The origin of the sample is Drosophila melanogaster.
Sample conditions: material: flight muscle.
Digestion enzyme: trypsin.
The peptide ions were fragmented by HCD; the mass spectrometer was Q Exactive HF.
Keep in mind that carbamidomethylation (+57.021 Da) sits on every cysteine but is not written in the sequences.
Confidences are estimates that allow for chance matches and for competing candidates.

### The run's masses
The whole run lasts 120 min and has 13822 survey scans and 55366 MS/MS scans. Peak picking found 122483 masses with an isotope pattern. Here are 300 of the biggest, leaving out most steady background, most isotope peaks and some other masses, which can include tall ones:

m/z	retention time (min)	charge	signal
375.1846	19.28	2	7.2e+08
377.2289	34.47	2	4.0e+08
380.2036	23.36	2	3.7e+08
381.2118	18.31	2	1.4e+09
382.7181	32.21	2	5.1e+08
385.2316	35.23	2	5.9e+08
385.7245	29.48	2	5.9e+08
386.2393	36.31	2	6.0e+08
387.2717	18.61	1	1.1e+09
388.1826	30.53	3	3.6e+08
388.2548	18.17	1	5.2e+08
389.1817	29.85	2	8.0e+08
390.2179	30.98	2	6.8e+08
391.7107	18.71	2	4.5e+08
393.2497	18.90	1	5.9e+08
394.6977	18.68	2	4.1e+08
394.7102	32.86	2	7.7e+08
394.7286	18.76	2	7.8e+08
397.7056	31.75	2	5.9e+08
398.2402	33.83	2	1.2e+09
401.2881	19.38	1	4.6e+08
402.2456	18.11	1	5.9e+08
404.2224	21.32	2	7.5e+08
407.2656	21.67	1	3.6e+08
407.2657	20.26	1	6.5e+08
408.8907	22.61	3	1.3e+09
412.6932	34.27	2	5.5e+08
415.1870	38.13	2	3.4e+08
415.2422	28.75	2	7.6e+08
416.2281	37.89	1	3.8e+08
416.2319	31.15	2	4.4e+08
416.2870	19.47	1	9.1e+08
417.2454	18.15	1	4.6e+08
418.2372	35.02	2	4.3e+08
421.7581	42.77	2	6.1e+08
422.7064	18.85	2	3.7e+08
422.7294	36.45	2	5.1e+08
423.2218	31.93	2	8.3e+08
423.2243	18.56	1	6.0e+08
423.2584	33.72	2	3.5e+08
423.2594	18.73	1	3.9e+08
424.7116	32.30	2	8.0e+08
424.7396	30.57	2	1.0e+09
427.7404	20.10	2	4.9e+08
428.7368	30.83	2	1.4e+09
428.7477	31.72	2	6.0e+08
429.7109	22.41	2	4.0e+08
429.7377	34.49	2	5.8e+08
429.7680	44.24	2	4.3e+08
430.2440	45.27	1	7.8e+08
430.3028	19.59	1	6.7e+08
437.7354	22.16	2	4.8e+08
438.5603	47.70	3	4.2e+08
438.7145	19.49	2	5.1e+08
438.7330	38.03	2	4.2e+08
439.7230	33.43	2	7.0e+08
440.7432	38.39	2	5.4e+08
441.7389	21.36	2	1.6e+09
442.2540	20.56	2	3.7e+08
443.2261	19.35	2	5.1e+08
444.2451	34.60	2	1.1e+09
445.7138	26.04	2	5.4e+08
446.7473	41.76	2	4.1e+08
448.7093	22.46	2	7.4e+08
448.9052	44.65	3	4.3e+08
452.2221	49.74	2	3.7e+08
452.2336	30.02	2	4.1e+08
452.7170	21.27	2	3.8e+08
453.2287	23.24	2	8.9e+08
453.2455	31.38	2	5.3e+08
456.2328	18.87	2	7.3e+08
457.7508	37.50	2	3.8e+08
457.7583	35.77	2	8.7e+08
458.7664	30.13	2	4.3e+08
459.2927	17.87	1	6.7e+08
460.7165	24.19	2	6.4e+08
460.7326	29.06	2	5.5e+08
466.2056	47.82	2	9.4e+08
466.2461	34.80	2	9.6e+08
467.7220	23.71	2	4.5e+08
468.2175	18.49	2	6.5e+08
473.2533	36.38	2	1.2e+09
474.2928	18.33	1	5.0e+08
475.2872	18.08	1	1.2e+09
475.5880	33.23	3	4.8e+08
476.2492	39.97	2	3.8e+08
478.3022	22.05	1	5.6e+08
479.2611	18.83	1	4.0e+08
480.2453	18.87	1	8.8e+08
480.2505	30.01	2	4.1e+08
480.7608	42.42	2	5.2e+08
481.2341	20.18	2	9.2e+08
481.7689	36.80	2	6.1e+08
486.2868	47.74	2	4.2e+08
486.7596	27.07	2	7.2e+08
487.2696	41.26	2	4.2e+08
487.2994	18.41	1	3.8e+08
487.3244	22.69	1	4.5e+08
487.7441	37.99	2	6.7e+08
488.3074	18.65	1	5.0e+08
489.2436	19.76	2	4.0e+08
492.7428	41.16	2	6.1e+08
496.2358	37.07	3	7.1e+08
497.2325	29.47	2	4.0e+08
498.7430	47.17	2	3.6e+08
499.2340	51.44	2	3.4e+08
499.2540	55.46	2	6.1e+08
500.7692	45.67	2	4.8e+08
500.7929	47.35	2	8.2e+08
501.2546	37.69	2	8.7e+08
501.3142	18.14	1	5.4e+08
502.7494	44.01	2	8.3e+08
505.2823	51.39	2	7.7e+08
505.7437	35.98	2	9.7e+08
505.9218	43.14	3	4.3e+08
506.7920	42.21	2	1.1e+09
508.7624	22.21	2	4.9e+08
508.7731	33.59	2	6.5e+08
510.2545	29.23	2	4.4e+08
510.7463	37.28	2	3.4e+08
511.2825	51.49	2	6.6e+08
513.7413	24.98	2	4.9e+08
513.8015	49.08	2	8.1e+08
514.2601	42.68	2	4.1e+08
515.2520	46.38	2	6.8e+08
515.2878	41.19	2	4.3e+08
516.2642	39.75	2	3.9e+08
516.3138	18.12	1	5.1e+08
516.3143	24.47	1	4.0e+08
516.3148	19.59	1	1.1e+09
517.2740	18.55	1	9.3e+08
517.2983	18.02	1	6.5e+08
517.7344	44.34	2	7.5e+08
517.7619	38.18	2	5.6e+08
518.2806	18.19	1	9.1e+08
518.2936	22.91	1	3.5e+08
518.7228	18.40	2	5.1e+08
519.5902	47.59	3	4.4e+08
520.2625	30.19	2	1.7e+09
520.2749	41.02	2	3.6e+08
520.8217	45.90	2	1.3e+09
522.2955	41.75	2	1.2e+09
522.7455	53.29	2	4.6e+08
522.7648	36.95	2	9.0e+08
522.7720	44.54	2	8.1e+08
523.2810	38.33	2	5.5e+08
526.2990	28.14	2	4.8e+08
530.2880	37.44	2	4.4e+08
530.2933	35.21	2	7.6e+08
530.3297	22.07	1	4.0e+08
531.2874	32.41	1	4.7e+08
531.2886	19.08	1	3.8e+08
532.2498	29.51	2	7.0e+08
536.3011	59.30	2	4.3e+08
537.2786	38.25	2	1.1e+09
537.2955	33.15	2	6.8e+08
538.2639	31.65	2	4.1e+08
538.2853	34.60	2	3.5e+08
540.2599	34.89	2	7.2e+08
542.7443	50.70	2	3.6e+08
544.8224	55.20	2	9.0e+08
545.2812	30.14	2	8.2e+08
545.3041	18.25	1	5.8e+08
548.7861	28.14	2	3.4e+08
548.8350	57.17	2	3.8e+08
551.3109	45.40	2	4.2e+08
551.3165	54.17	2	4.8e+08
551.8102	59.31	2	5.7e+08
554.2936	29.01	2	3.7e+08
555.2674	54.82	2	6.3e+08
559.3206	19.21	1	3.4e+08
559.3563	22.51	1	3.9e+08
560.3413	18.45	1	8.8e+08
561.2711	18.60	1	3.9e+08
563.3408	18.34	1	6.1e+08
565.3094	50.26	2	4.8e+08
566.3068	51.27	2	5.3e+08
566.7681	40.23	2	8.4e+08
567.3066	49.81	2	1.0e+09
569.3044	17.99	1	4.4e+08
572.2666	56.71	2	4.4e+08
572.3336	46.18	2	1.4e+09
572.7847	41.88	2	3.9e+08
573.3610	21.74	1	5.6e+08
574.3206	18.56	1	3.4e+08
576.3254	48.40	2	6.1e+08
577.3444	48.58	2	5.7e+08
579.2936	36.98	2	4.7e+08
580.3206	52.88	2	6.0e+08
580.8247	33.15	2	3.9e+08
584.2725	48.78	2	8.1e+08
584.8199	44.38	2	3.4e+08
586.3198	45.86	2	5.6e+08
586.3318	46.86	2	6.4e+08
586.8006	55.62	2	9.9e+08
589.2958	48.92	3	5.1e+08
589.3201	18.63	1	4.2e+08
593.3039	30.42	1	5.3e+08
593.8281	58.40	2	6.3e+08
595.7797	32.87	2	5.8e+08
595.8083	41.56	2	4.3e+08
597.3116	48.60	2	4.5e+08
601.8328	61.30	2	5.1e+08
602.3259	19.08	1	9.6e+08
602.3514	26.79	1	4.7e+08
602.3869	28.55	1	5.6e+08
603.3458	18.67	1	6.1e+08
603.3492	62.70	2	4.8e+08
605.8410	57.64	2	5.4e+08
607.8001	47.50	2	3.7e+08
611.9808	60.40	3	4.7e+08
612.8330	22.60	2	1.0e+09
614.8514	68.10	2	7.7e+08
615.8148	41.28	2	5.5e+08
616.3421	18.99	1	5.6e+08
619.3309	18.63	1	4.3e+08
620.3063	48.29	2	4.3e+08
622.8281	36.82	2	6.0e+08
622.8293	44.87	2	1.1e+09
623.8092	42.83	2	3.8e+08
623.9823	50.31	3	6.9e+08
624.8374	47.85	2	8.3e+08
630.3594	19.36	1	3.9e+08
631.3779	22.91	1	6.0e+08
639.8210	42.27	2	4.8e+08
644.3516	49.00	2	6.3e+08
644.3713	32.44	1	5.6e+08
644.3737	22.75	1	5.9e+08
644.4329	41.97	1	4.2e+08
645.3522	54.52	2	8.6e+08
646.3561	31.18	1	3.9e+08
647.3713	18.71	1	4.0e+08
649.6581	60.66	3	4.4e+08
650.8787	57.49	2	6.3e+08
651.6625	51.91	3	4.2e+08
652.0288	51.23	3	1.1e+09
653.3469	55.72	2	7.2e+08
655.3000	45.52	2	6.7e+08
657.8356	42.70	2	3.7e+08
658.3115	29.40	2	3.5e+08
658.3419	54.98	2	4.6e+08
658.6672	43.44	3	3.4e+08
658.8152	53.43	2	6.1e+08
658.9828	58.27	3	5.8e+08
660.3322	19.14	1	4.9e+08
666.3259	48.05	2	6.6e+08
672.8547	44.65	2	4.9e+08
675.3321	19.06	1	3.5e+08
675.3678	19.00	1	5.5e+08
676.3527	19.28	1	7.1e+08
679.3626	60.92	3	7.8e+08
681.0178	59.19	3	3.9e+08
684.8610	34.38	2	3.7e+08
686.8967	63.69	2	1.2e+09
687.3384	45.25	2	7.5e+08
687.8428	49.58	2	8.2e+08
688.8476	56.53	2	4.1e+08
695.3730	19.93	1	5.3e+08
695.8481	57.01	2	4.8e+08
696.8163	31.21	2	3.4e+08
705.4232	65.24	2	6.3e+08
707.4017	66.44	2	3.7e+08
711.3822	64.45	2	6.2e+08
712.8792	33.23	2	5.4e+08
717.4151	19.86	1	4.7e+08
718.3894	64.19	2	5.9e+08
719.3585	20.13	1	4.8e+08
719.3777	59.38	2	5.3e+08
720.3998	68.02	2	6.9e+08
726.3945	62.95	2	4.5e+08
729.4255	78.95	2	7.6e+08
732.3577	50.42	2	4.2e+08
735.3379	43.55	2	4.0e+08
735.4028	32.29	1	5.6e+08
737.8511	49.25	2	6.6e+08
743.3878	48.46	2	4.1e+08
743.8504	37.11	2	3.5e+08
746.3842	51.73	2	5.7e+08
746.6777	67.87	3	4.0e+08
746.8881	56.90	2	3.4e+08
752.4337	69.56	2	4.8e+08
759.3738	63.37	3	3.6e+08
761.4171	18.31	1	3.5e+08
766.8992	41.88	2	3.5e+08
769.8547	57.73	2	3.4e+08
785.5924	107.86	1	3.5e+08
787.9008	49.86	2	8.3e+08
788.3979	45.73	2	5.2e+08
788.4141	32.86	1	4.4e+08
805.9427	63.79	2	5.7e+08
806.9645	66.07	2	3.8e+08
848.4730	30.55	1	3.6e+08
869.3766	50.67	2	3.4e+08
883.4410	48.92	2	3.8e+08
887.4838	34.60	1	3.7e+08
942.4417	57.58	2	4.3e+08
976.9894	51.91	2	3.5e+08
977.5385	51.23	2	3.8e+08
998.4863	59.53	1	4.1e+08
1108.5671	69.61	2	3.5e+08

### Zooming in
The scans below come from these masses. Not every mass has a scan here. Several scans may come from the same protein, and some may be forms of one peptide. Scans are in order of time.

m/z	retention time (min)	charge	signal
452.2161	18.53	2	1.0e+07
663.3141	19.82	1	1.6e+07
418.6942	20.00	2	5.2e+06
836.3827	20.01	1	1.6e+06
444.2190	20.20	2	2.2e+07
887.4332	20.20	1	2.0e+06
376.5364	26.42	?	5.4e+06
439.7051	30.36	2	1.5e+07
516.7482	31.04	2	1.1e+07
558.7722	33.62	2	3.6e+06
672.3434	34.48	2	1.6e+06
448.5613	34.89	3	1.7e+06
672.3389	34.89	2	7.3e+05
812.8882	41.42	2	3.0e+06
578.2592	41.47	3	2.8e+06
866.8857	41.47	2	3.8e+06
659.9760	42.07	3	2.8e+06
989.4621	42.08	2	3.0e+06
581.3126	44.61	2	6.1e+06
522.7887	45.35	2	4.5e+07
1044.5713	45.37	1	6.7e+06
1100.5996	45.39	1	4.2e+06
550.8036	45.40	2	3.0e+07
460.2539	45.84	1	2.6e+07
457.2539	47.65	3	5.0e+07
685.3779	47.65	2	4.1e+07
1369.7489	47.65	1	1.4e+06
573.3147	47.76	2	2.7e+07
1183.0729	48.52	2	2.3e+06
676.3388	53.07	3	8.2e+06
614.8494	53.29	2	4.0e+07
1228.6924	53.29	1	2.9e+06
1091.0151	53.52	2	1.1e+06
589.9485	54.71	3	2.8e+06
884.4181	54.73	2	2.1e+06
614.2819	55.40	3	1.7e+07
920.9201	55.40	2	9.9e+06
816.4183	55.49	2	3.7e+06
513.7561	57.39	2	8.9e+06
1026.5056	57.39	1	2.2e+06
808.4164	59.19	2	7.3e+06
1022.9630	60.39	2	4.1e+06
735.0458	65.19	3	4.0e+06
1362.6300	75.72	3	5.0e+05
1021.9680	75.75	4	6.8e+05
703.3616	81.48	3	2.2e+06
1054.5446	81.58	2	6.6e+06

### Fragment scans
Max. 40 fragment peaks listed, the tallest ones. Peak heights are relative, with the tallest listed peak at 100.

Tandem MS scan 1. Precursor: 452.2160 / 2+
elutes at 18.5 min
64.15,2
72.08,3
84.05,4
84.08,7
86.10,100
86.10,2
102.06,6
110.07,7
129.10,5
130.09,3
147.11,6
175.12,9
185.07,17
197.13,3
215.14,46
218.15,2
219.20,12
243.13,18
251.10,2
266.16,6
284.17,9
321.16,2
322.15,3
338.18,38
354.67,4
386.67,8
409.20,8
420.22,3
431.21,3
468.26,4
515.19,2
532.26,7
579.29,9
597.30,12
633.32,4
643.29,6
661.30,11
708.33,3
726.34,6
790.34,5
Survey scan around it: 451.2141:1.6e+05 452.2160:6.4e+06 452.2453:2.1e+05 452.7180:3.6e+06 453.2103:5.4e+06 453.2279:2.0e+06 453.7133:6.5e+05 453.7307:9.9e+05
Top hit: LEETM[Oxidation]HK (0.99)
Peak annotations: 84.05 (imm(E-H2O)), 84.08 (imm(K-NH3)), 86.10 (imm(L/I)), 102.06 (imm(E)), 110.07 (imm(H)), 129.10 (y1-H2O), 130.09 (y1-NH3), 147.11 (y1), 215.14 (a2), 243.13 (b2), 266.16 (y2-H2O), 284.17 (y2), 322.15 (y5-H2O 2+), 386.67 (y6-H2O 2+), 420.22 (precursor-CH4SO 2+), 431.21 (y3), 468.26 (y4-CH4SO), 515.19 (int ETM[Oxidation]H), 532.26 (y4), 597.30 (y5-CH4SO), 643.29 (y5-H2O), 661.30 (y5), 726.34 (y6-CH4SO), 790.34 (y6)

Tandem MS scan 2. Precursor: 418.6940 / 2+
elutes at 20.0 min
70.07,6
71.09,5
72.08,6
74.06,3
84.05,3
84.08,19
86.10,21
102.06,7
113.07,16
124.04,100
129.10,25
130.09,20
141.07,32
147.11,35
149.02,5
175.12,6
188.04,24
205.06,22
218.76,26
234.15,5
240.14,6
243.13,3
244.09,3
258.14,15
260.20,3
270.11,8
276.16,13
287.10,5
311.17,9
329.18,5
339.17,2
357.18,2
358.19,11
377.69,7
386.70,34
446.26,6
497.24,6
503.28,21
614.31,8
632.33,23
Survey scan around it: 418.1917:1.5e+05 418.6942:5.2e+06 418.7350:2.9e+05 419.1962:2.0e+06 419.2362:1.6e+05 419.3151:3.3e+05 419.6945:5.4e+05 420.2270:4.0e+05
Top hit: GM[Oxidation]EGGLEK (0.99)
Peak annotations: 84.05 (imm(E-H2O)), 84.08 (imm(K-NH3)), 86.10 (imm(L/I)), 102.06 (imm(E)), 129.10 (y1-H2O), 130.09 (y1-NH3), 141.07 (b2-CH4SO), 147.11 (y1), 205.06 (b2), 244.09 (int EGG), 258.14 (y2-H2O), 270.11 (b3-CH4SO), 276.16 (y2), 357.18 (int EGGL), 386.70 (precursor-CH4SO 2+), 446.26 (y4), 497.24 (b6-CH4SO), 503.28 (y5), 614.31 (y6-H2O), 632.33 (y6)

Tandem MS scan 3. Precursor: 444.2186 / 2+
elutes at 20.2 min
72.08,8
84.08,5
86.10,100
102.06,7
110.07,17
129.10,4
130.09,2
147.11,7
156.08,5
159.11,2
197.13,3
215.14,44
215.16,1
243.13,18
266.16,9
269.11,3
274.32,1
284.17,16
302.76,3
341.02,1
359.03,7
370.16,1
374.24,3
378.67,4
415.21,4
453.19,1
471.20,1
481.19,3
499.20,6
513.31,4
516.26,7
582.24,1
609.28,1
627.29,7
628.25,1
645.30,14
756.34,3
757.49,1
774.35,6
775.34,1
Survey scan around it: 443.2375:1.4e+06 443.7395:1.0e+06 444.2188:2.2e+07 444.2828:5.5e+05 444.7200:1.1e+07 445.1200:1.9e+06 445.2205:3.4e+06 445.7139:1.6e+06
Compared with scan 1, this peptide measures about 15.99 Da lighter. Recurring here: that scan's b2, y1 and y2. Shifted by that mass: that scan's y3 to 415.21, y4 to 516.26, y5 to 645.30, y6 to 774.35.
Top hit: LEETMHK (0.99)
Peak annotations: 84.08 (imm(K-NH3)), 86.10 (imm(L/I)), 102.06 (imm(E)), 110.07 (imm(H)), 129.10 (y1-H2O), 130.09 (y1-NH3), 147.11 (y1), 215.14 (a2), 243.13 (b2), 266.16 (y2-H2O), 269.11 (int MH), 284.17 (y2), 370.16 (int TMH), 378.67 (y6-H2O 2+), 415.21 (y3), 499.20 (int ETMH), 516.26 (y4), 627.29 (y5-H2O), 645.30 (y5), 756.34 (y6-H2O), 774.35 (y6)

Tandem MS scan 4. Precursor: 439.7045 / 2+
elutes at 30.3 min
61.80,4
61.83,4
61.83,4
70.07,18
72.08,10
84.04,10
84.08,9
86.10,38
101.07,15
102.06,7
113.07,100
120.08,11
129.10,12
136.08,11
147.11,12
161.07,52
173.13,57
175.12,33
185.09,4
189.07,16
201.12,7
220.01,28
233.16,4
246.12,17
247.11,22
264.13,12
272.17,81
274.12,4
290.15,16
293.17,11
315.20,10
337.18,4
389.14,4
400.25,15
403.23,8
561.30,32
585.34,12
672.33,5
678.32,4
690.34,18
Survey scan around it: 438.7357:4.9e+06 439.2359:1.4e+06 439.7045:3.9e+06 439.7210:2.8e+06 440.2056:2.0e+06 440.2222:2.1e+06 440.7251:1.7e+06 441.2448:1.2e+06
Top hit: GMEGTIDR (0.99)
Peak annotations: 84.04 (imm(E-H2O)), 86.10 (imm(L/I)), 102.06 (imm(E)), 161.07 (a2), 175.12 (y1), 189.07 (b2), 290.15 (y2), 403.23 (y3), 561.30 (y5), 672.33 (y6-H2O), 690.34 (y6)

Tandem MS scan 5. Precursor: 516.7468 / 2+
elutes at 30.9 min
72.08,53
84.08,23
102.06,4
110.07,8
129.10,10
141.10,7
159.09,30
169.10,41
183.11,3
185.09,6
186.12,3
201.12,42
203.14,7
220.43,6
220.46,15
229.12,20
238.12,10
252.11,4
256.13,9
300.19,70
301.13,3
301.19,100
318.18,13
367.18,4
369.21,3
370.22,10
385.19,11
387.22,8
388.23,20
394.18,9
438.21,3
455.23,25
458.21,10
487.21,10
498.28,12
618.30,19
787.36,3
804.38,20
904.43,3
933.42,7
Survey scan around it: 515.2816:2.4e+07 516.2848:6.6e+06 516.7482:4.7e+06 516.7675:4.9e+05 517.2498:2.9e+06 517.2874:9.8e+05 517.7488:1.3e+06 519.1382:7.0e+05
Top hit: VEWYHNGK (0.99)
Peak annotations: 72.08 (imm(V)), 84.08 (imm(K-NH3)), 102.06 (imm(E)), 110.07 (imm(H)), 129.10 (y1-H2O), 159.09 (imm(W)), 186.12 (y2-H2O), 201.12 (a2), 229.12 (b2), 318.18 (y3), 394.18 (y6-NH3 2+), 438.21 (y4-NH3), 455.23 (y4), 458.21 (y7-H2O 2+), 487.21 (int WYH), 618.30 (y5), 804.38 (y6), 933.42 (y7)

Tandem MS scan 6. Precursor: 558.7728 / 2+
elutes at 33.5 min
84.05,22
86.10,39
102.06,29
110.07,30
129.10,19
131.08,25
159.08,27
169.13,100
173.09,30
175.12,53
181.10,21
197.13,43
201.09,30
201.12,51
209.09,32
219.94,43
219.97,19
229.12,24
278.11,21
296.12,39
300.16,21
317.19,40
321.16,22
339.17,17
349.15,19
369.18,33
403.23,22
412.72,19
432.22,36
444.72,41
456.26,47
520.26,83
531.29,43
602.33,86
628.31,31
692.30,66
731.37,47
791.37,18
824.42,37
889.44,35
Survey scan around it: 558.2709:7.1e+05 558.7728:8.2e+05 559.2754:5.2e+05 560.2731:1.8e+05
Top hit: VEPVGDPTM[Oxidation]R (0.95)
Peak annotations: 84.05 (imm(E-H2O)), 102.06 (imm(E)), 175.12 (y1), 201.12 (a2), 229.12 (b2), 369.18 (int PVGD), 412.72 (y8-CH4SO 2+), 444.72 (y8 2+), 456.26 (y4-CH4SO), 520.26 (y4), 628.31 (y6-CH4SO), 692.30 (y6), 791.37 (y7), 824.42 (y8-CH4SO)
Further peaks fit a co-eluting peptide: EPSAEAVDAAR (2+), giving 317.19 (y3), 432.22 (y4), 531.29 (y5), 602.33 (y6), 731.37 (y7), 889.44 (y9)

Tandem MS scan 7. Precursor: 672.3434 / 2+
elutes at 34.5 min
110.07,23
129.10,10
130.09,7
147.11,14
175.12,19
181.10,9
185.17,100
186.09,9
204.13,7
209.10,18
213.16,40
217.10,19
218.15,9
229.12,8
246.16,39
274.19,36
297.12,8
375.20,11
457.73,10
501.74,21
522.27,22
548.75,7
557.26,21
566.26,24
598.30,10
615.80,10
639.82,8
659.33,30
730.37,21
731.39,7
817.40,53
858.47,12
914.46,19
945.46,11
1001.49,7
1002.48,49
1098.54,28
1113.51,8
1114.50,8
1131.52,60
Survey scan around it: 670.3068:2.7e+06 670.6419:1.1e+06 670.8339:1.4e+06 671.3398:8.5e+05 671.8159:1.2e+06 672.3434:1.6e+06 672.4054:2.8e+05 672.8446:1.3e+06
Top hit: LVEGQSAHFEAR (0.90)
Peak annotations: 110.07 (imm(H)), 175.12 (y1), 185.17 (a2), 186.09 (int GQ), 209.10 (int AH), 213.16 (b2), 229.12 (int VE), 246.16 (y2), 375.20 (y3), 501.74 (y9 2+), 522.27 (y4), 557.26 (y10-H2O 2+), 566.26 (y10 2+), 615.80 (y11 2+), 659.33 (y5), 730.37 (y6), 817.40 (y7), 945.46 (y8), 1002.48 (y9), 1113.51 (y10-H2O), 1114.50 (y10-NH3), 1131.52 (y10)

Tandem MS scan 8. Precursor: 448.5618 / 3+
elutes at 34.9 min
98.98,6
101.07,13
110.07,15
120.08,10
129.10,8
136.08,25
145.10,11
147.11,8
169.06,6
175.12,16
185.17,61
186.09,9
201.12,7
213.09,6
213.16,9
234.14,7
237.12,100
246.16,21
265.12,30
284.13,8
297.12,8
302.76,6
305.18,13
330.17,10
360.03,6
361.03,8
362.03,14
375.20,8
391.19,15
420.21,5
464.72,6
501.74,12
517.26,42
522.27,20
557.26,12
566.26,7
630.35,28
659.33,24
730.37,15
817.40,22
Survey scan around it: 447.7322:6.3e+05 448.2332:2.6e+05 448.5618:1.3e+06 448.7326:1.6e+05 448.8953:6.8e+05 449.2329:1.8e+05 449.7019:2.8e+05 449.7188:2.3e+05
Same neutral mass as scan 7, at another charge and at about the same time. The peaks in common include scan 7's y2, y3, y4, y5, y6, y7, y9 2+ and y10 2+.
Top hit: LVEGQSAHFEAR (0.99)
Peak annotations: 101.07 (imm(Q)), 110.07 (imm(H)), 120.08 (imm(F)), 175.12 (y1), 185.17 (a2), 186.09 (int GQ), 213.16 (b2), 246.16 (y2), 330.17 (y5 2+), 375.20 (y3), 464.72 (y8-NH3 2+), 501.74 (y9 2+), 522.27 (y4), 557.26 (y10-H2O 2+), 566.26 (y10 2+), 659.33 (y5), 730.37 (y6), 817.40 (y7)

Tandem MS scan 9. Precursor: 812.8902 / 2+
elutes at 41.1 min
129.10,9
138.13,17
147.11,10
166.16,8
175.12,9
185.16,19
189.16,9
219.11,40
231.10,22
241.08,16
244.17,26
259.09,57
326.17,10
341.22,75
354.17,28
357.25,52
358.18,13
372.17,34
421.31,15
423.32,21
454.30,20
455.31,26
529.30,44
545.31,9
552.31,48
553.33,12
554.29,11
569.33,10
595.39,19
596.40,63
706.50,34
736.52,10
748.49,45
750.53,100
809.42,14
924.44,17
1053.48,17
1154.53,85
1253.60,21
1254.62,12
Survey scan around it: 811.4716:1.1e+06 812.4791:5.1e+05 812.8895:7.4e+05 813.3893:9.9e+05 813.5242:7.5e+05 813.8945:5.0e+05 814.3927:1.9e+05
Top hit: EELVTEDEQPNPPK (0.99)
Peak annotations: 129.10 (y1-H2O), 147.11 (y1), 231.10 (a2), 241.08 (b2-H2O), 244.17 (y2), 259.09 (b2), 341.22 (y3), 354.17 (b3-H2O), 372.17 (b3), 552.31 (y5), 554.29 (b5-H2O), 924.44 (y8), 1053.48 (y9), 1154.53 (y10), 1253.60 (y11)

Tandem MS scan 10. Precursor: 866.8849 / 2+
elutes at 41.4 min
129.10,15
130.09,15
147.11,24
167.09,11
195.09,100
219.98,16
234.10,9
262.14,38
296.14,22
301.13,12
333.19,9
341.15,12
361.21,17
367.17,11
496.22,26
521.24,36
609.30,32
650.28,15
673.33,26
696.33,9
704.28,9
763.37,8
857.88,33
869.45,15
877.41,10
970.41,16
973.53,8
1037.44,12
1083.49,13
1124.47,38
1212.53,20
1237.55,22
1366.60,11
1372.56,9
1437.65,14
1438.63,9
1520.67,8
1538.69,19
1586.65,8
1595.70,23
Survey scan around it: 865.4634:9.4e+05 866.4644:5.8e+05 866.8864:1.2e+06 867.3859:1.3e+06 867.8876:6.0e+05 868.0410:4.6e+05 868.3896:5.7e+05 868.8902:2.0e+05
Top hit: HGTAEISCNLECVDK (0.99)
Peak annotations: 129.10 (y1-H2O), 130.09 (y1-NH3), 147.11 (y1), 167.09 (a2), 195.09 (b2), 262.14 (y2), 296.14 (b3), 361.21 (y3), 367.17 (b4), 496.22 (b5), 521.24 (y4), 609.30 (b6), 650.28 (y5), 696.33 (b7), 763.37 (y6), 857.88 (precursor-H2O 2+), 877.41 (y7), 970.41 (b9), 1037.44 (y8), 1083.49 (b10), 1124.47 (y9), 1212.53 (b11), 1237.55 (y10), 1366.60 (y11), 1372.56 (b12), 1520.67 (y13-H2O), 1538.69 (y13), 1586.65 (b14), 1595.70 (y14)

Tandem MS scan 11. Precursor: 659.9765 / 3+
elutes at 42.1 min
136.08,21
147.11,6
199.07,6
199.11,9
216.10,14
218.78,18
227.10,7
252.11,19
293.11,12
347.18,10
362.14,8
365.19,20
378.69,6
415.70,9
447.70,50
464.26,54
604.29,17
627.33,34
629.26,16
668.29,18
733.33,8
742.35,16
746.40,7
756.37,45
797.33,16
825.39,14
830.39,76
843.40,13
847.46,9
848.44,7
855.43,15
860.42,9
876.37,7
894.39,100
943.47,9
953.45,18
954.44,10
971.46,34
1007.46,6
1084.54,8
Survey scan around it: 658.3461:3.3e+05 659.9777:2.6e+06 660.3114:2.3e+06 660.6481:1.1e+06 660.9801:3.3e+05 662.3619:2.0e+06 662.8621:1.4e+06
Top hit: HNIVYESQLPEGM[Oxidation]TSEK (0.99)
Peak annotations: 136.08 (imm(Y)), 147.11 (y1), 199.11 (int PE-CO), 216.10 (int SQ), 227.10 (int PE), 252.11 (b2), 293.11 (int YE), 347.18 (b3-H2O), 365.19 (b3), 378.69 (b6 2+), 415.70 (y8-CH4SO 2+), 447.70 (y8 2+), 464.26 (b4), 604.29 (y6-CH4SO), 627.33 (b5), 668.29 (y6), 733.33 (y7-CH4SO), 756.37 (b6), 797.33 (y7), 825.39 (b7-H2O), 830.39 (y8-CH4SO), 843.40 (b7), 876.37 (y8-H2O), 894.39 (y8), 943.47 (a8), 953.45 (b8-H2O), 954.44 (b8-NH3), 971.46 (b8), 1007.46 (y9), 1084.54 (b9)

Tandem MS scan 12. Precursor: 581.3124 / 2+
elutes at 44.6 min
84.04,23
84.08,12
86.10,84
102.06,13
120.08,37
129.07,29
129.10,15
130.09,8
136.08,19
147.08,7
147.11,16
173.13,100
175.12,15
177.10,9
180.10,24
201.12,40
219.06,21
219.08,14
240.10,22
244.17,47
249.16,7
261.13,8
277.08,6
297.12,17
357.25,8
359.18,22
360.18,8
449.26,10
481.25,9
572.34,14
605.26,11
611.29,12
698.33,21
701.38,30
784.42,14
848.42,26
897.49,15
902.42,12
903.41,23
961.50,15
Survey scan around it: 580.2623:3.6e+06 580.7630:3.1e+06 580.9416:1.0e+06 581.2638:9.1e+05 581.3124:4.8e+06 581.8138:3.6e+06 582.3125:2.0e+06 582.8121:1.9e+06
Top hit: SIIM[Oxidation]ESQLPK (0.99)
Peak annotations: 84.04 (imm(E-H2O)), 84.08 (imm(K-NH3)), 86.10 (imm(L/I)), 102.06 (imm(E)), 129.10 (y1-H2O), 130.09 (y1-NH3), 147.11 (y1), 173.13 (a2), 201.12 (b2), 244.17 (y2), 261.13 (int IM[Oxidation]), 277.08 (int M[Oxidation]E), 357.25 (y3), 449.26 (y8-CH4SO 2+), 481.25 (y8 2+), 572.34 (y5), 701.38 (y6), 784.42 (y7-CH4SO), 848.42 (y7), 961.50 (y8)

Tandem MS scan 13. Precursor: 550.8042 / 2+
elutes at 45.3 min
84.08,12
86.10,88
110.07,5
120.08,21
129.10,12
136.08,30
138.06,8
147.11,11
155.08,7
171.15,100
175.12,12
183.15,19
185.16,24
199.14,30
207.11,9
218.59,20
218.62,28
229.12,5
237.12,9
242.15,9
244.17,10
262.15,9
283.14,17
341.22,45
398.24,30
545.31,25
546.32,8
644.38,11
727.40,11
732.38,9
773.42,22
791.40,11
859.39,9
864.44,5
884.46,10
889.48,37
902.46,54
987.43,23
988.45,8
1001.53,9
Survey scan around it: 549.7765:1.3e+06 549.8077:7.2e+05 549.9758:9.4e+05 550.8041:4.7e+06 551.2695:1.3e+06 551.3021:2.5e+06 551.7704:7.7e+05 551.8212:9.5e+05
Top hit: VVEEVFGPPK (0.99)
Peak annotations: 84.08 (imm(K-NH3)), 120.08 (imm(F)), 129.10 (y1-H2O), 147.11 (y1), 155.08 (int GP), 171.15 (a2), 199.14 (b2), 229.12 (int VE), 244.17 (y2), 341.22 (y3), 398.24 (y4), 545.31 (y5), 644.38 (y6), 773.42 (y7), 884.46 (y8-H2O), 902.46 (y8), 1001.53 (y9)

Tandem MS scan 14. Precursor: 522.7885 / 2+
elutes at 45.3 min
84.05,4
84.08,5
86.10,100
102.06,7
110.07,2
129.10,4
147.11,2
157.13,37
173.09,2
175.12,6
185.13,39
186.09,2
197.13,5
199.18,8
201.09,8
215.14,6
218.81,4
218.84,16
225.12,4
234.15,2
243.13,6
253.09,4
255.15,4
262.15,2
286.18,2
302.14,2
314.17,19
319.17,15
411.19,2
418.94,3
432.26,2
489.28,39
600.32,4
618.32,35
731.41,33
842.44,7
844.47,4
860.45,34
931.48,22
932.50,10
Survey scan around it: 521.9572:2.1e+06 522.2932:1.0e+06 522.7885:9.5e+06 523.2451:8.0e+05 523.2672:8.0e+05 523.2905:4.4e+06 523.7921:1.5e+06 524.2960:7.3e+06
Top hit: IAELEGLGSR (0.99)
Peak annotations: 84.05 (imm(E-H2O)), 86.10 (imm(L/I)), 102.06 (imm(E)), 157.13 (a2), 173.09 (int AE-CO), 175.12 (y1), 185.13 (b2), 201.09 (int AE), 215.14 (int EL-CO), 225.12 (int EL-H2O), 243.13 (int EL), 262.15 (y2), 286.18 (a3), 302.14 (y3-NH3), 314.17 (b3), 319.17 (y3), 432.26 (y4), 489.28 (y5), 600.32 (y6-H2O), 618.32 (y6), 731.41 (y7), 842.44 (y8-H2O), 860.45 (y8), 931.48 (y9)

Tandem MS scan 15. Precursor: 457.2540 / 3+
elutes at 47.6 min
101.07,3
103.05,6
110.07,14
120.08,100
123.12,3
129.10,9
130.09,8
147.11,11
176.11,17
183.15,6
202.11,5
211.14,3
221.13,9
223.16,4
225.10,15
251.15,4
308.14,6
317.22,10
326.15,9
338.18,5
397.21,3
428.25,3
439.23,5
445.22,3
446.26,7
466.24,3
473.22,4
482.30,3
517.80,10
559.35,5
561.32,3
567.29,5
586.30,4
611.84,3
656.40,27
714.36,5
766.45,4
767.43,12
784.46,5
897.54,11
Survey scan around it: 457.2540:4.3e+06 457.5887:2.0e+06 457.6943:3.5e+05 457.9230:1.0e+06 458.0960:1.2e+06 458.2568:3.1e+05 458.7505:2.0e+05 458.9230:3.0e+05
Top hit: FTSHIQPLEGLK (0.99)
Peak annotations: 101.07 (imm(Q)), 110.07 (imm(H)), 120.08 (imm(F)), 129.10 (y1-H2O), 130.09 (y1-NH3), 147.11 (y1), 183.15 (int PL-CO), 211.14 (int PL), 221.13 (a2), 223.16 (int HI-CO), 225.10 (int SH), 251.15 (int HI), 308.14 (int TSH-H2O), 317.22 (y3), 326.15 (int TSH), 338.18 (int SHI), 397.21 (b7-H2O 2+), 428.25 (y4-H2O), 439.23 (int TSHI), 445.22 (a4), 446.26 (y4), 466.24 (int SHIQ), 473.22 (b4), 517.80 (y9 2+), 559.35 (y5), 561.32 (y10 2+), 586.30 (b5), 611.84 (y11 2+), 656.40 (y6), 714.36 (b6), 766.45 (y7-H2O), 767.43 (y7-NH3), 784.46 (y7), 897.54 (y8)

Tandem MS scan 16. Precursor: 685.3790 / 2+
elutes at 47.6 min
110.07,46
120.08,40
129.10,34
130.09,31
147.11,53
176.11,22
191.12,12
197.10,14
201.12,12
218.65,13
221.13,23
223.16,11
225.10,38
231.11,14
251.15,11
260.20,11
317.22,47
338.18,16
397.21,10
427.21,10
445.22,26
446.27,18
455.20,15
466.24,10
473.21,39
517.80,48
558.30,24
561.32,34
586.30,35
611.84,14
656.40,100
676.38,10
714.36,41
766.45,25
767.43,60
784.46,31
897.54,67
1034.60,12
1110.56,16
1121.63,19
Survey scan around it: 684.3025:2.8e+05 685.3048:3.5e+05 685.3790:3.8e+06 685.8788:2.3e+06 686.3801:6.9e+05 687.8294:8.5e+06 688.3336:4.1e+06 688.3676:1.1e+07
Same neutral mass as scan 15, in a different charge state and at about the same time. The peaks in common include that scan's y1, y3, y6, y7, y8, y9 2+, y10 2+ and y11 2+.
Top hit: FTSHIQPLEGLK (0.99)
Peak annotations: 110.07 (imm(H)), 120.08 (imm(F)), 129.10 (y1-H2O), 130.09 (y1-NH3), 147.11 (y1), 197.10 (int SH-CO), 221.13 (a2), 223.16 (int HI-CO), 225.10 (int SH), 231.11 (b2-H2O), 251.15 (int HI), 260.20 (y2), 317.22 (y3), 338.18 (int SHI), 397.21 (int PLEG), 445.22 (a4), 455.20 (b4-H2O), 466.24 (int SHIQ), 473.21 (b4), 517.80 (y9 2+), 558.30 (a5), 561.32 (y10 2+), 586.30 (b5), 611.84 (y11 2+), 656.40 (y6), 676.38 (precursor-H2O 2+), 714.36 (b6), 766.45 (y7-H2O), 767.43 (y7-NH3), 784.46 (y7), 897.54 (y8), 1034.60 (y9), 1110.56 (b10), 1121.63 (y10)

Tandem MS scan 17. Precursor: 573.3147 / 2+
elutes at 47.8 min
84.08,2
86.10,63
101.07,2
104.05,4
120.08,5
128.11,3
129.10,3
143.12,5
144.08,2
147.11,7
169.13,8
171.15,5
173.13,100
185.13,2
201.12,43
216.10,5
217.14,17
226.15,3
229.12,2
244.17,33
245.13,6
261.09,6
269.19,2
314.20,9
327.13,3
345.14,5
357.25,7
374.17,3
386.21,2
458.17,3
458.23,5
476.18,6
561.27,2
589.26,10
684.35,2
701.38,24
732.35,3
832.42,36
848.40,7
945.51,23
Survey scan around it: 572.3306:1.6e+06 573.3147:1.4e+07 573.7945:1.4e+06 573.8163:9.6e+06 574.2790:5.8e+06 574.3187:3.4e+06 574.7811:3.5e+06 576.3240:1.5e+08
Against scan 12, the neutral mass is about 16.00 Da lighter. Recurring here: scan 12's b2, y1, y2, y3 and y6. Moved by the same mass: scan 12's y7 to 832.42, y8 to 945.51.
Top hit: SIIMESQLPK (0.99)
Peak annotations: 84.08 (imm(K-NH3)), 86.10 (imm(L/I)), 101.07 (imm(Q)), 104.05 (imm(M)), 129.10 (y1-H2O), 147.11 (y1), 173.13 (a2), 201.12 (b2), 216.10 (int SQ), 217.14 (int IM-CO), 226.15 (y2-H2O), 244.17 (y2), 245.13 (int IM), 261.09 (int ME), 314.20 (b3), 327.13 (int ESQ-H2O), 345.14 (int ESQ), 357.25 (y3), 374.17 (int IME), 476.18 (int MESQ), 701.38 (y6), 832.42 (y7), 945.51 (y8)

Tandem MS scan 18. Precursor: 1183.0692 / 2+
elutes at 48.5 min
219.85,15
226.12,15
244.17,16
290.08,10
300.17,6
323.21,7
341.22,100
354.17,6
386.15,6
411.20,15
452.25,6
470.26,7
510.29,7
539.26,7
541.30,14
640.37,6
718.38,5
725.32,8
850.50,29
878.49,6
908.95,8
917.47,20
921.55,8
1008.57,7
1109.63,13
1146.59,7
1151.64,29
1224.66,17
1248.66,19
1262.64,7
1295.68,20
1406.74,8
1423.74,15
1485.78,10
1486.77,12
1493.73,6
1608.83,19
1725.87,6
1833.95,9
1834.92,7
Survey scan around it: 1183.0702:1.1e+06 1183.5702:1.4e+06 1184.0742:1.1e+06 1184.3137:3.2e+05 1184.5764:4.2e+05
Top hit: ELECPQGQQADTSAPLVAEPPK (0.99)
Peak annotations: 226.12 (int PQ), 244.17 (y2), 290.08 (int EC), 323.21 (y3-H2O), 341.22 (y3), 354.17 (b3-H2O), 411.20 (int PQGQ), 452.25 (y4-H2O), 470.26 (y4), 510.29 (int PLVAE), 539.26 (int PQGQQ), 541.30 (y5), 640.37 (y6), 850.50 (y8), 908.95 (y18-NH3 2+), 917.47 (y18 2+), 921.55 (y9), 1008.57 (y10), 1109.63 (y11), 1224.66 (y12), 1295.68 (y13), 1423.74 (y14), 1608.83 (y16), 1833.95 (y18)

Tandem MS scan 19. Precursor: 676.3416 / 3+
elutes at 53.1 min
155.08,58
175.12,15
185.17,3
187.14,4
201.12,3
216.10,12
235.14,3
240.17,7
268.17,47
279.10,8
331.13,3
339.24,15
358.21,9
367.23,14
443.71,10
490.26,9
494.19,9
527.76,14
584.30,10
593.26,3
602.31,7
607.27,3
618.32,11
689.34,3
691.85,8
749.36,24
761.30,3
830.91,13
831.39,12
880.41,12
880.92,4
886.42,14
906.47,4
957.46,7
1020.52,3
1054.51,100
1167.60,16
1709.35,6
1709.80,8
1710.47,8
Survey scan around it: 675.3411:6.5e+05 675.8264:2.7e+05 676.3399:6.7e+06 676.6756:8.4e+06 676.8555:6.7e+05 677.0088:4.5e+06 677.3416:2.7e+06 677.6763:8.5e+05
Top hit: PGIVYDSQLPAHMQSIDR (0.99)
Peak annotations: 155.08 (b2), 175.12 (y1), 201.12 (int SI), 216.10 (int SQ), 240.17 (a3), 268.17 (b3), 279.10 (int YD), 331.13 (int DSQ), 339.24 (a4), 367.23 (b4), 443.71 (y7 2+), 490.26 (y4), 494.19 (int YDSQ), 527.76 (y9 2+), 584.30 (y10 2+), 618.32 (y5), 691.85 (y12 2+), 749.36 (y6), 886.42 (y7), 957.46 (y8), 1054.51 (y9), 1167.60 (y10)

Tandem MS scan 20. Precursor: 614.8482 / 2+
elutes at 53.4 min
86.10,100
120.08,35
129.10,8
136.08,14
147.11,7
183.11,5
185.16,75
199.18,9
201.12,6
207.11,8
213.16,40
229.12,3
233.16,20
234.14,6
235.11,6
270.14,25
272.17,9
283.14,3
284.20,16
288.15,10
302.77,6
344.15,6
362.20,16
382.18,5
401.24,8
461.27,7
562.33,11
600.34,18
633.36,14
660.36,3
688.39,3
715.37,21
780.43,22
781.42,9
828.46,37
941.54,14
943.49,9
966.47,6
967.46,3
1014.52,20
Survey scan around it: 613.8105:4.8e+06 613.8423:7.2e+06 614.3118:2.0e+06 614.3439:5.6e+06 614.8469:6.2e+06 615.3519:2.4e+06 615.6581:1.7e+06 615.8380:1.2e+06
Top hit: SSLILDSQLPR (0.98)
Peak annotations: 86.10 (imm(L/I)), 270.14 (b3-H2O), 272.17 (y2), 288.15 (b3), 401.24 (b4), 562.33 (y10-H2O 2+), 600.34 (y5), 715.37 (y6), 828.46 (y7), 941.54 (y8)
Further peaks fit a co-eluting peptide: VIAYFATVGASK (2+), giving 147.11 (y1), 213.16 (b2), 234.14 (y2), 284.20 (b3), 362.20 (y4), 461.27 (y5), 633.36 (y7), 780.43 (y8), 943.49 (y9), 1014.52 (y10)

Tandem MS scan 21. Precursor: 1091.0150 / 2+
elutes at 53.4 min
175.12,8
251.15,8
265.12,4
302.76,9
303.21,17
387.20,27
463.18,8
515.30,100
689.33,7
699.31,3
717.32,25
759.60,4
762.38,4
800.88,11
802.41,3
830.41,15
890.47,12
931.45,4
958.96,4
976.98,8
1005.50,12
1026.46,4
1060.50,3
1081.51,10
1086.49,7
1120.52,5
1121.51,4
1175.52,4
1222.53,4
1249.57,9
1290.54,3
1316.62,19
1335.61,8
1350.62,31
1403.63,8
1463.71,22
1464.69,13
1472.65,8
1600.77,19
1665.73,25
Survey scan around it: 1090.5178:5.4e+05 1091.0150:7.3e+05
Top hit: YTSEVHLTEDDLFDPDRK selected as M+1 (0.99)
Peak annotations: 251.15 (int HL), 265.12 (b2), 303.21 (y2), 463.18 (b4-H2O), 515.30 (y4), 689.33 (a6), 699.31 (b6-H2O), 717.32 (b6), 800.88 (y13 2+), 802.41 (a7), 830.41 (b7), 890.47 (y7), 931.45 (b8), 1005.50 (y8), 1060.50 (b9), 1081.51 (precursor-H2O 2+), 1120.52 (y9), 1175.52 (b10), 1249.57 (y10), 1290.54 (b11), 1350.62 (y11), 1403.63 (b12), 1463.71 (y12), 1600.77 (y13), 1665.73 (b14)

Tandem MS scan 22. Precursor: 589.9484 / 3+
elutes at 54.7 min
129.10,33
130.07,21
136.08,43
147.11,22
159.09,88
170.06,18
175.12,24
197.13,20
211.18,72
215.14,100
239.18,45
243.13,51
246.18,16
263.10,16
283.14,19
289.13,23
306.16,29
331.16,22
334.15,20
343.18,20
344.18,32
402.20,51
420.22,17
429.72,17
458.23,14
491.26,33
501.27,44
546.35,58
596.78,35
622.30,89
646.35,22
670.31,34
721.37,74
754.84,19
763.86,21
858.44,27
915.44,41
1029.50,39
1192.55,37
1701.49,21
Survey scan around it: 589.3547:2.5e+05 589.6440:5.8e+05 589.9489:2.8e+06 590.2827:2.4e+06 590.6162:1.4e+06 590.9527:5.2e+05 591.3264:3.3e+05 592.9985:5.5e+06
Top hit: IEWFYNGHVMATGSR (0.99)
Peak annotations: 136.08 (imm(Y)), 159.09 (imm(W)), 175.12 (y1), 215.14 (a2), 243.13 (b2), 420.22 (y4), 429.72 (y8 2+), 458.23 (y9 2+), 491.26 (y5), 596.78 (y11 2+), 622.30 (y6), 670.31 (y12 2+), 721.37 (y7), 754.84 (y13-NH3 2+), 858.44 (y8), 915.44 (y9), 1029.50 (y10), 1192.55 (y11)

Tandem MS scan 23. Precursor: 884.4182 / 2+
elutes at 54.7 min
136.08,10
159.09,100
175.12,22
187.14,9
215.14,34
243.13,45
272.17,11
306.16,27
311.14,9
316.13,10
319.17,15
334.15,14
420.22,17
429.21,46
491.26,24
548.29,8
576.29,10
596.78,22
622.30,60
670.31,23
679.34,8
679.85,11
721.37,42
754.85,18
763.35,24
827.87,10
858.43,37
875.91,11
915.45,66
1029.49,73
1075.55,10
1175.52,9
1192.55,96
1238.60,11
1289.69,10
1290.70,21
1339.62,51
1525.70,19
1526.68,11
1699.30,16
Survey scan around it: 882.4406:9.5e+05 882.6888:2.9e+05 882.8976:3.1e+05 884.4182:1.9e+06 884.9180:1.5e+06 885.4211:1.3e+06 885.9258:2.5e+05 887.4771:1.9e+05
The same neutral mass as scan 22, at another charge and at about the same time. Recurring here: scan 22's y6, y7, y8, y9, y10, y11, y11 2+ and y12 2+.
Top hit: IEWFYNGHVMATGSR (0.99)
Peak annotations: 136.08 (imm(Y)), 159.09 (imm(W)), 175.12 (y1), 215.14 (a2), 243.13 (b2), 306.16 (int WF-CO), 311.14 (int FY), 316.13 (int EW), 319.17 (y3), 334.15 (int WF), 420.22 (y4), 429.21 (b3), 491.26 (y5), 548.29 (a4), 576.29 (b4), 596.78 (y11 2+), 622.30 (y6), 670.31 (y12 2+), 721.37 (y7), 754.85 (y13-NH3 2+), 763.35 (y13 2+), 827.87 (y14 2+), 858.43 (y8), 875.91 (precursor-NH3 2+), 915.45 (y9), 1029.49 (y10), 1175.52 (y11-NH3), 1192.55 (y11), 1339.62 (y12), 1525.70 (y13)

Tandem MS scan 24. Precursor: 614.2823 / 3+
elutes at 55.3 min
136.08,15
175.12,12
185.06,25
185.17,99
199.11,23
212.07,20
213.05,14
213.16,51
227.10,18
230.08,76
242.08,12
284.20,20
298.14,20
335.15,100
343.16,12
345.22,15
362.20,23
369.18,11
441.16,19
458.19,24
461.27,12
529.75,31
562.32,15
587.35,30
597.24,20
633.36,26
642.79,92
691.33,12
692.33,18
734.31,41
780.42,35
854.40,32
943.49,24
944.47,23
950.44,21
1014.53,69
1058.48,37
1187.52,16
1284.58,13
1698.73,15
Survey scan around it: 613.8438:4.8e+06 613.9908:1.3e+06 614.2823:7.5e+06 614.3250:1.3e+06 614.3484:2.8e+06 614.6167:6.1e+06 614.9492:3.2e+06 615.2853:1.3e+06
Top hit: DNLDVPEGGPIHFDCR (0.99)
Peak annotations: 175.12 (y1), 199.11 (int PE-CO), 212.07 (b2-H2O), 213.05 (b2-NH3), 227.10 (int PE), 230.08 (b2), 335.15 (y2), 343.16 (b3), 441.16 (b4-NH3), 458.19 (b4), 529.75 (y9 2+), 597.24 (y4), 642.79 (y11 2+), 692.33 (y12 2+), 734.31 (y5), 854.40 (y15-H2O 2+), 1058.48 (y9), 1187.52 (y10), 1284.58 (y11)
Further peaks fit a co-eluting peptide: VIAYFATVGASK (2+), giving 213.16 (b2), 284.20 (b3), 362.20 (y4), 461.27 (y5), 562.32 (y6), 633.36 (y7), 780.42 (y8), 943.49 (y9), 1014.53 (y10)

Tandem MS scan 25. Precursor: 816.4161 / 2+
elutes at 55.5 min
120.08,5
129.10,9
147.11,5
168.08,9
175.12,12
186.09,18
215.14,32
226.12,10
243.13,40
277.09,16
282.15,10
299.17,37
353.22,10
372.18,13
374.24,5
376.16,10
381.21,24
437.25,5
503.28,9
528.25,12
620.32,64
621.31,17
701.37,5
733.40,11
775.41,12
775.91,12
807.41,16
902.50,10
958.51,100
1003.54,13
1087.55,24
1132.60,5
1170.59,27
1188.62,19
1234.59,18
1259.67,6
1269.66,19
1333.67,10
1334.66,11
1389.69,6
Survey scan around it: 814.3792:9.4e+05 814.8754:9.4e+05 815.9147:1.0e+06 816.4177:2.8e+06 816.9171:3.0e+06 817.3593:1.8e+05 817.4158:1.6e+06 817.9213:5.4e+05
Top hit: QGIVM[Oxidation]EPQLPSNFR (0.99)
Peak annotations: 120.08 (imm(F)), 168.08 (b2-H2O), 175.12 (y1), 186.09 (b2), 226.12 (int PQ), 277.09 (int M[Oxidation]E), 282.15 (b3-NH3), 299.17 (b3), 376.16 (int VM[Oxidation]E), 381.21 (b4-NH3), 528.25 (b5-NH3), 620.32 (y5), 733.40 (y6), 807.41 (precursor-H2O 2+), 958.51 (y8), 1087.55 (y9), 1132.60 (b11-CH4SO), 1170.59 (y10-CH4SO), 1234.59 (y10), 1269.66 (y11-CH4SO), 1333.67 (y11), 1334.66 (y11 13C)
Further peaks fit a co-eluting peptide: LEEAGGATSAQIELNK (2+), giving 147.11 (y1), 243.13 (b2), 372.18 (b3), 374.24 (y3), 503.28 (y4), 902.50 (y8), 1003.54 (y9), 1188.62 (y12), 1259.67 (y13)

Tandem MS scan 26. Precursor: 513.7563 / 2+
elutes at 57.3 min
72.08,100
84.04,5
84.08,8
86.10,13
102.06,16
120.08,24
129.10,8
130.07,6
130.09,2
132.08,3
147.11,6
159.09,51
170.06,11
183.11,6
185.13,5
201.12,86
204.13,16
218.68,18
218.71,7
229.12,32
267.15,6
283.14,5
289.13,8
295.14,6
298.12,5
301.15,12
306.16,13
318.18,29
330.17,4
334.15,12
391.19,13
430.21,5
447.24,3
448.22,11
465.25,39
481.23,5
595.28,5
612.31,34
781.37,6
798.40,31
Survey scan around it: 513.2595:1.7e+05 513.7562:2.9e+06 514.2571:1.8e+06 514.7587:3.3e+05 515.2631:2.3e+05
Top hit: VEWFFNGK (0.99)
Peak annotations: 72.08 (imm(V)), 84.04 (imm(E-H2O)), 84.08 (imm(K-NH3)), 102.06 (imm(E)), 120.08 (imm(F)), 129.10 (y1-H2O), 130.09 (y1-NH3), 147.11 (y1), 159.09 (imm(W)), 201.12 (a2), 204.13 (y2), 229.12 (b2), 267.15 (int FF-CO), 295.14 (int FF), 301.15 (y3-NH3), 306.16 (int WF-CO), 318.18 (y3), 334.15 (int WF), 391.19 (y6-NH3 2+), 447.24 (y4-H2O), 448.22 (y4-NH3), 465.25 (y4), 481.23 (int WFF), 595.28 (y5-NH3), 612.31 (y5), 781.37 (y6-NH3), 798.40 (y6)

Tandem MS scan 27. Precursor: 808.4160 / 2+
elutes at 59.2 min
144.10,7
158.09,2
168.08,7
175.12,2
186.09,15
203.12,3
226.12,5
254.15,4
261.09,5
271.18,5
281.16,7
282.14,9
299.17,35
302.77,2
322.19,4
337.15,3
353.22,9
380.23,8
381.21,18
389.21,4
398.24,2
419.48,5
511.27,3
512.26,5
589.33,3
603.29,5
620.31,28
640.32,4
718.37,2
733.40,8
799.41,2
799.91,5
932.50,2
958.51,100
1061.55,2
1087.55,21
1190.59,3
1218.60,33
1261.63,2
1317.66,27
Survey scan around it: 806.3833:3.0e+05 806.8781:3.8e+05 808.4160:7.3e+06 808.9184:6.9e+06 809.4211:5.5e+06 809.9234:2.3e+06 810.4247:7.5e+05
Compared with scan 25, the neutral mass is about 16.00 Da lighter. Recurring here: that scan's b2, b3, y1, y5, y6, y8 and y9. Shifted by that mass: scan 25's y10 to 1218.60, y11 to 1317.66.
Top hit: QGIVMEPQLPSNFR (0.99)
Peak annotations: 158.09 (a2), 168.08 (b2-H2O), 175.12 (y1), 186.09 (b2), 226.12 (int PQ), 261.09 (int ME), 271.18 (a3), 281.16 (b3-H2O), 282.14 (b3-NH3), 299.17 (b3), 322.19 (y2), 380.23 (b4-H2O), 381.21 (b4-NH3), 398.24 (b4), 511.27 (b5-H2O), 512.26 (b5-NH3), 603.29 (y5-NH3), 620.31 (y5), 640.32 (b6-H2O), 733.40 (y6), 799.41 (precursor-H2O 2+), 799.91 (precursor-NH3 2+), 958.51 (y8), 1087.55 (y9), 1218.60 (y10), 1317.66 (y11)

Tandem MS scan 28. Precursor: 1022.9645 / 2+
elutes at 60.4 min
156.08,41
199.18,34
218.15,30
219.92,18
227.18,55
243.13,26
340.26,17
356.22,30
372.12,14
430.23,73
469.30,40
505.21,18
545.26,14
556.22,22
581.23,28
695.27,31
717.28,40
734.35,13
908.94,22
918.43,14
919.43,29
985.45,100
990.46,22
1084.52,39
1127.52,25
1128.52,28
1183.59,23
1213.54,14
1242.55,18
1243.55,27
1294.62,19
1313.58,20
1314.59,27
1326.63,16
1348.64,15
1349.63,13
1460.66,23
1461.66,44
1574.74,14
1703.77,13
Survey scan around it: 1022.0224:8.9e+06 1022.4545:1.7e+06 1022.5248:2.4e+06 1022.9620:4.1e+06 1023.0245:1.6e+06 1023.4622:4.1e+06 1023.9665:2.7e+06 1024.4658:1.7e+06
Top hit: EMEASWQVVPDEVDPDAK (0.90)
Peak annotations: 218.15 (y2), 372.12 (b3-H2O), 430.23 (y4), 545.26 (y5), 556.22 (int PDEVD), 985.45 (y9), 1084.52 (y10), 1183.59 (y11), 1294.62 (y12-NH3)

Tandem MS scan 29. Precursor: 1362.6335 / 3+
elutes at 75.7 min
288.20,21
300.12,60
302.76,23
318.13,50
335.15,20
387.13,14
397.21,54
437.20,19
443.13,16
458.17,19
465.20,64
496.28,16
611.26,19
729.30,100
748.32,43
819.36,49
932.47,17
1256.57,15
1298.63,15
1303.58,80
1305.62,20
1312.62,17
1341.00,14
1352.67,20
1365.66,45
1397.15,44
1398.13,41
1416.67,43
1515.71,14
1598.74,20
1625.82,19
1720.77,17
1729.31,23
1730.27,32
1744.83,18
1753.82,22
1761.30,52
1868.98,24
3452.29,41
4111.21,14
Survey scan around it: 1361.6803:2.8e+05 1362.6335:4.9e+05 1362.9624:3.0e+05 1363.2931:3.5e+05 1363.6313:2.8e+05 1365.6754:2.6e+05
Top hit: STEFVPDDDTGKPPEFITSPFDM[Oxidation]VIGENALAHFECR selected as M+1 (0.90)
Peak annotations: 300.12 (b3-H2O), 318.13 (b3), 335.15 (y2), 437.20 (a4), 465.20 (b4), 611.26 (y4), 748.32 (y5), 819.36 (y6), 1303.58 (y11), 1397.15 (y24 2+), 1416.67 (y12), 1729.31 (b32-NH3 2+), 1761.30 (y31 2+)

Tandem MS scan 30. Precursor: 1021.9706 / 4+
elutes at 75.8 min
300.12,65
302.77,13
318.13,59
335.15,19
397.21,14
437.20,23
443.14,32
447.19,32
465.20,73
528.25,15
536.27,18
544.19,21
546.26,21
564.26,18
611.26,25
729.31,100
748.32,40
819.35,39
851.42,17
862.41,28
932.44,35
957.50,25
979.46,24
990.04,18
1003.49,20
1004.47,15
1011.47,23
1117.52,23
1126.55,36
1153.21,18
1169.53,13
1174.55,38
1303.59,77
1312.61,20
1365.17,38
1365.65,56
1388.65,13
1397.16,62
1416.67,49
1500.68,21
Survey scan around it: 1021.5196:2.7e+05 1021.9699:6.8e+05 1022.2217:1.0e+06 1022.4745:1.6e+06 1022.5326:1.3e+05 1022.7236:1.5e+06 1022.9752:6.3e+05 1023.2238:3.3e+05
Top hit: STEFVPDDDTGKPPEFITSPFDM[Oxidation]VIGENALAHFECR (0.90)
Peak annotations: 300.12 (b3-H2O), 318.13 (b3), 335.15 (y2), 437.20 (a4), 443.14 (int PDDD), 447.19 (b4-H2O), 465.20 (b4), 536.27 (a5), 544.19 (int PDDDT), 546.26 (b5-H2O), 564.26 (b5), 611.26 (y4), 748.32 (y5), 819.35 (y6), 932.44 (y7), 979.46 (y17-CH4SO 2+), 1003.49 (y8), 1011.47 (y17 2+), 1117.52 (y9), 1174.55 (y31 3+), 1303.59 (y11), 1388.65 (y24-NH3 2+), 1397.16 (y24 2+), 1416.67 (y12)

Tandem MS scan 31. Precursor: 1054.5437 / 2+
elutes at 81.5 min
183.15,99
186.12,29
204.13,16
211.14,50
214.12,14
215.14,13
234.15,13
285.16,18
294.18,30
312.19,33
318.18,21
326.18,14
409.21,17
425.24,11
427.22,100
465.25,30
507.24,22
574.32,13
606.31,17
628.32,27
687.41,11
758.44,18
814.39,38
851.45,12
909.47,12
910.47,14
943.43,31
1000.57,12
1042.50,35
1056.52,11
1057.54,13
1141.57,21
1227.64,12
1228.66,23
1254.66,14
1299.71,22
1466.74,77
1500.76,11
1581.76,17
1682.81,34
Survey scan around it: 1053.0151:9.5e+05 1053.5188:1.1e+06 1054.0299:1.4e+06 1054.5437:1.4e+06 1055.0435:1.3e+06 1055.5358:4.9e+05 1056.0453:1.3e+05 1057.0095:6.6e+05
Top hit: LTPITDPDLVVEWYFNGK selected as M+1 (0.99)
Peak annotations: 183.15 (int PI-CO), 186.12 (y2-H2O), 204.13 (y2), 211.14 (int PI), 215.14 (b2), 294.18 (b3-H2O), 312.19 (b3), 318.18 (y3), 425.24 (int PDLV), 427.22 (int PITD), 465.25 (y4), 628.32 (y5), 814.39 (y6), 943.43 (y7), 1042.50 (y8), 1141.57 (y9), 1254.66 (y10), 1466.74 (y12), 1581.76 (y13), 1682.81 (y14)

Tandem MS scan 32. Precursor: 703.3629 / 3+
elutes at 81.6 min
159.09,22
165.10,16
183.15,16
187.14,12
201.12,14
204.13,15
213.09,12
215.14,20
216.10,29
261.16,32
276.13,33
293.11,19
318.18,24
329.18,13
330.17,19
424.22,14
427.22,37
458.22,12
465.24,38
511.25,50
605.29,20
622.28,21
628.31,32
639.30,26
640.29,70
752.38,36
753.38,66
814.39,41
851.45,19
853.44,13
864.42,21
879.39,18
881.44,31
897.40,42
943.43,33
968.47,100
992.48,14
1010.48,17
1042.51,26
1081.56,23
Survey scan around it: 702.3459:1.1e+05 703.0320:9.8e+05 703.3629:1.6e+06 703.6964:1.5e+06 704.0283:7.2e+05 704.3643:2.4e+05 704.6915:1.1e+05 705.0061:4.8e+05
Top hit: LTPITDPDLVVEWYFNGK selected as M+1 (0.99)
Peak annotations: 159.09 (imm(W)), 187.14 (a2), 204.13 (y2), 215.14 (b2), 318.18 (y3), 330.17 (int ITD), 427.22 (int PITD), 465.24 (y4), 628.31 (y5), 639.30 (int PITDPD), 640.29 (int PITDPD 13C), 814.39 (y6), 853.44 (b8), 943.43 (y7), 1042.51 (y8)

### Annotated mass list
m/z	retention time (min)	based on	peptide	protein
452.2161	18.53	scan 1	LEETM[Oxidation]HK	sls
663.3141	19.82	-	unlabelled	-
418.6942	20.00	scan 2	GM[Oxidation]EGGLEK	sls
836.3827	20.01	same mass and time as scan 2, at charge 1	GM[Oxidation]EGGLEK	sls
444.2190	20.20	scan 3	LEETMHK	sls
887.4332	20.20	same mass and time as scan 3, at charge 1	LEETMHK	sls
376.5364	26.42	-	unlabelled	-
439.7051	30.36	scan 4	GMEGTIDR	sls
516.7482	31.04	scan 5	VEWYHNGK	sls
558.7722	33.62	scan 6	VEPVGDPTM[Oxidation]R	sls
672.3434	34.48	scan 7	LVEGQSAHFEAR	sls
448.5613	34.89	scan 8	LVEGQSAHFEAR	sls
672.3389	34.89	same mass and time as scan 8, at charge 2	LVEGQSAHFEAR	sls
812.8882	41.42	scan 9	EELVTEDEQPNPPK	sls
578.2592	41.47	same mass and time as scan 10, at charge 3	HGTAEISCNLECVDK	sls
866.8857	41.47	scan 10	HGTAEISCNLECVDK	sls
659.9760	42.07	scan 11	HNIVYESQLPEGM[Oxidation]TSEK	sls
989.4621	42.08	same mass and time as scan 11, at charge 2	HNIVYESQLPEGM[Oxidation]TSEK	sls
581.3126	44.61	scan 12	SIIM[Oxidation]ESQLPK	sls
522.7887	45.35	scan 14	IAELEGLGSR	sls
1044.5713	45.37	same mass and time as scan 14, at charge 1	IAELEGLGSR	sls
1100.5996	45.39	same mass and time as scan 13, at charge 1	VVEEVFGPPK	sls
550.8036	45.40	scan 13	VVEEVFGPPK	sls
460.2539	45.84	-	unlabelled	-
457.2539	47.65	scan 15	FTSHIQPLEGLK	sls
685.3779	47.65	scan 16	FTSHIQPLEGLK	sls
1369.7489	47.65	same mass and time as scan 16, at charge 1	FTSHIQPLEGLK	sls
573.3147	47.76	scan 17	SIIMESQLPK	sls
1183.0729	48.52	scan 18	ELECPQGQQADTSAPLVAEPPK	sls
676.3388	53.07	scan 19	PGIVYDSQLPAHMQSIDR	sls
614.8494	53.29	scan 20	SSLILDSQLPR	sls
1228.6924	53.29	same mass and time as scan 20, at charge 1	SSLILDSQLPR	sls
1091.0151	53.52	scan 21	YTSEVHLTEDDLFDPDRK selected as M+1	sls
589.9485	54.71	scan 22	IEWFYNGHVMATGSR	sls
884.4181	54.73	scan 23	IEWFYNGHVMATGSR	sls
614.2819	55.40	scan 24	DNLDVPEGGPIHFDCR	sls
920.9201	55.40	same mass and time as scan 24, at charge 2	DNLDVPEGGPIHFDCR	sls
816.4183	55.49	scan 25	QGIVM[Oxidation]EPQLPSNFR	sls
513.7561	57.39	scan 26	VEWFFNGK	sls
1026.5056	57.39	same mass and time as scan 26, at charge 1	VEWFFNGK	sls
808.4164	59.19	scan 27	QGIVMEPQLPSNFR	sls
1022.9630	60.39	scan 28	EMEASWQVVPDEVDPDAK	sls
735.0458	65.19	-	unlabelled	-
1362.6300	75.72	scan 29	STEFVPDDDTGKPPEFITSPFDM[Oxidation]VIGENALAHFECR selected as M+1	sls
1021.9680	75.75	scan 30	STEFVPDDDTGKPPEFITSPFDM[Oxidation]VIGENALAHFECR	sls
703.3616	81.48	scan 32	LTPITDPDLVVEWYFNGK selected as M+1	sls
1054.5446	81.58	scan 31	LTPITDPDLVVEWYFNGK selected as M+1	sls

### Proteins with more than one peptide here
- Scans 1, 2, 3, 4, 5, 6, 7, 8, 9, 10, 11, 12, 13, 14, 15, 16, 17, 18, 19, 20, 21, 22, 23, 24, 25, 26, 27, 28, 29, 30, 31 and 32: 24 peptides of Titin (sls, Q9I7U4). These scans cover residues 3110-3124, 3132-3143, 3164-3171, 3243-3264, 3275-3304, 3359-3377, 3498-3561, 3634-3647, 3656-3662, 3664-3677, 3684-3724, 3772-3788, 3803-3812, 3934-3951, 3988-3995, 4050-4067 and 4070-4087 of its 18141 residues.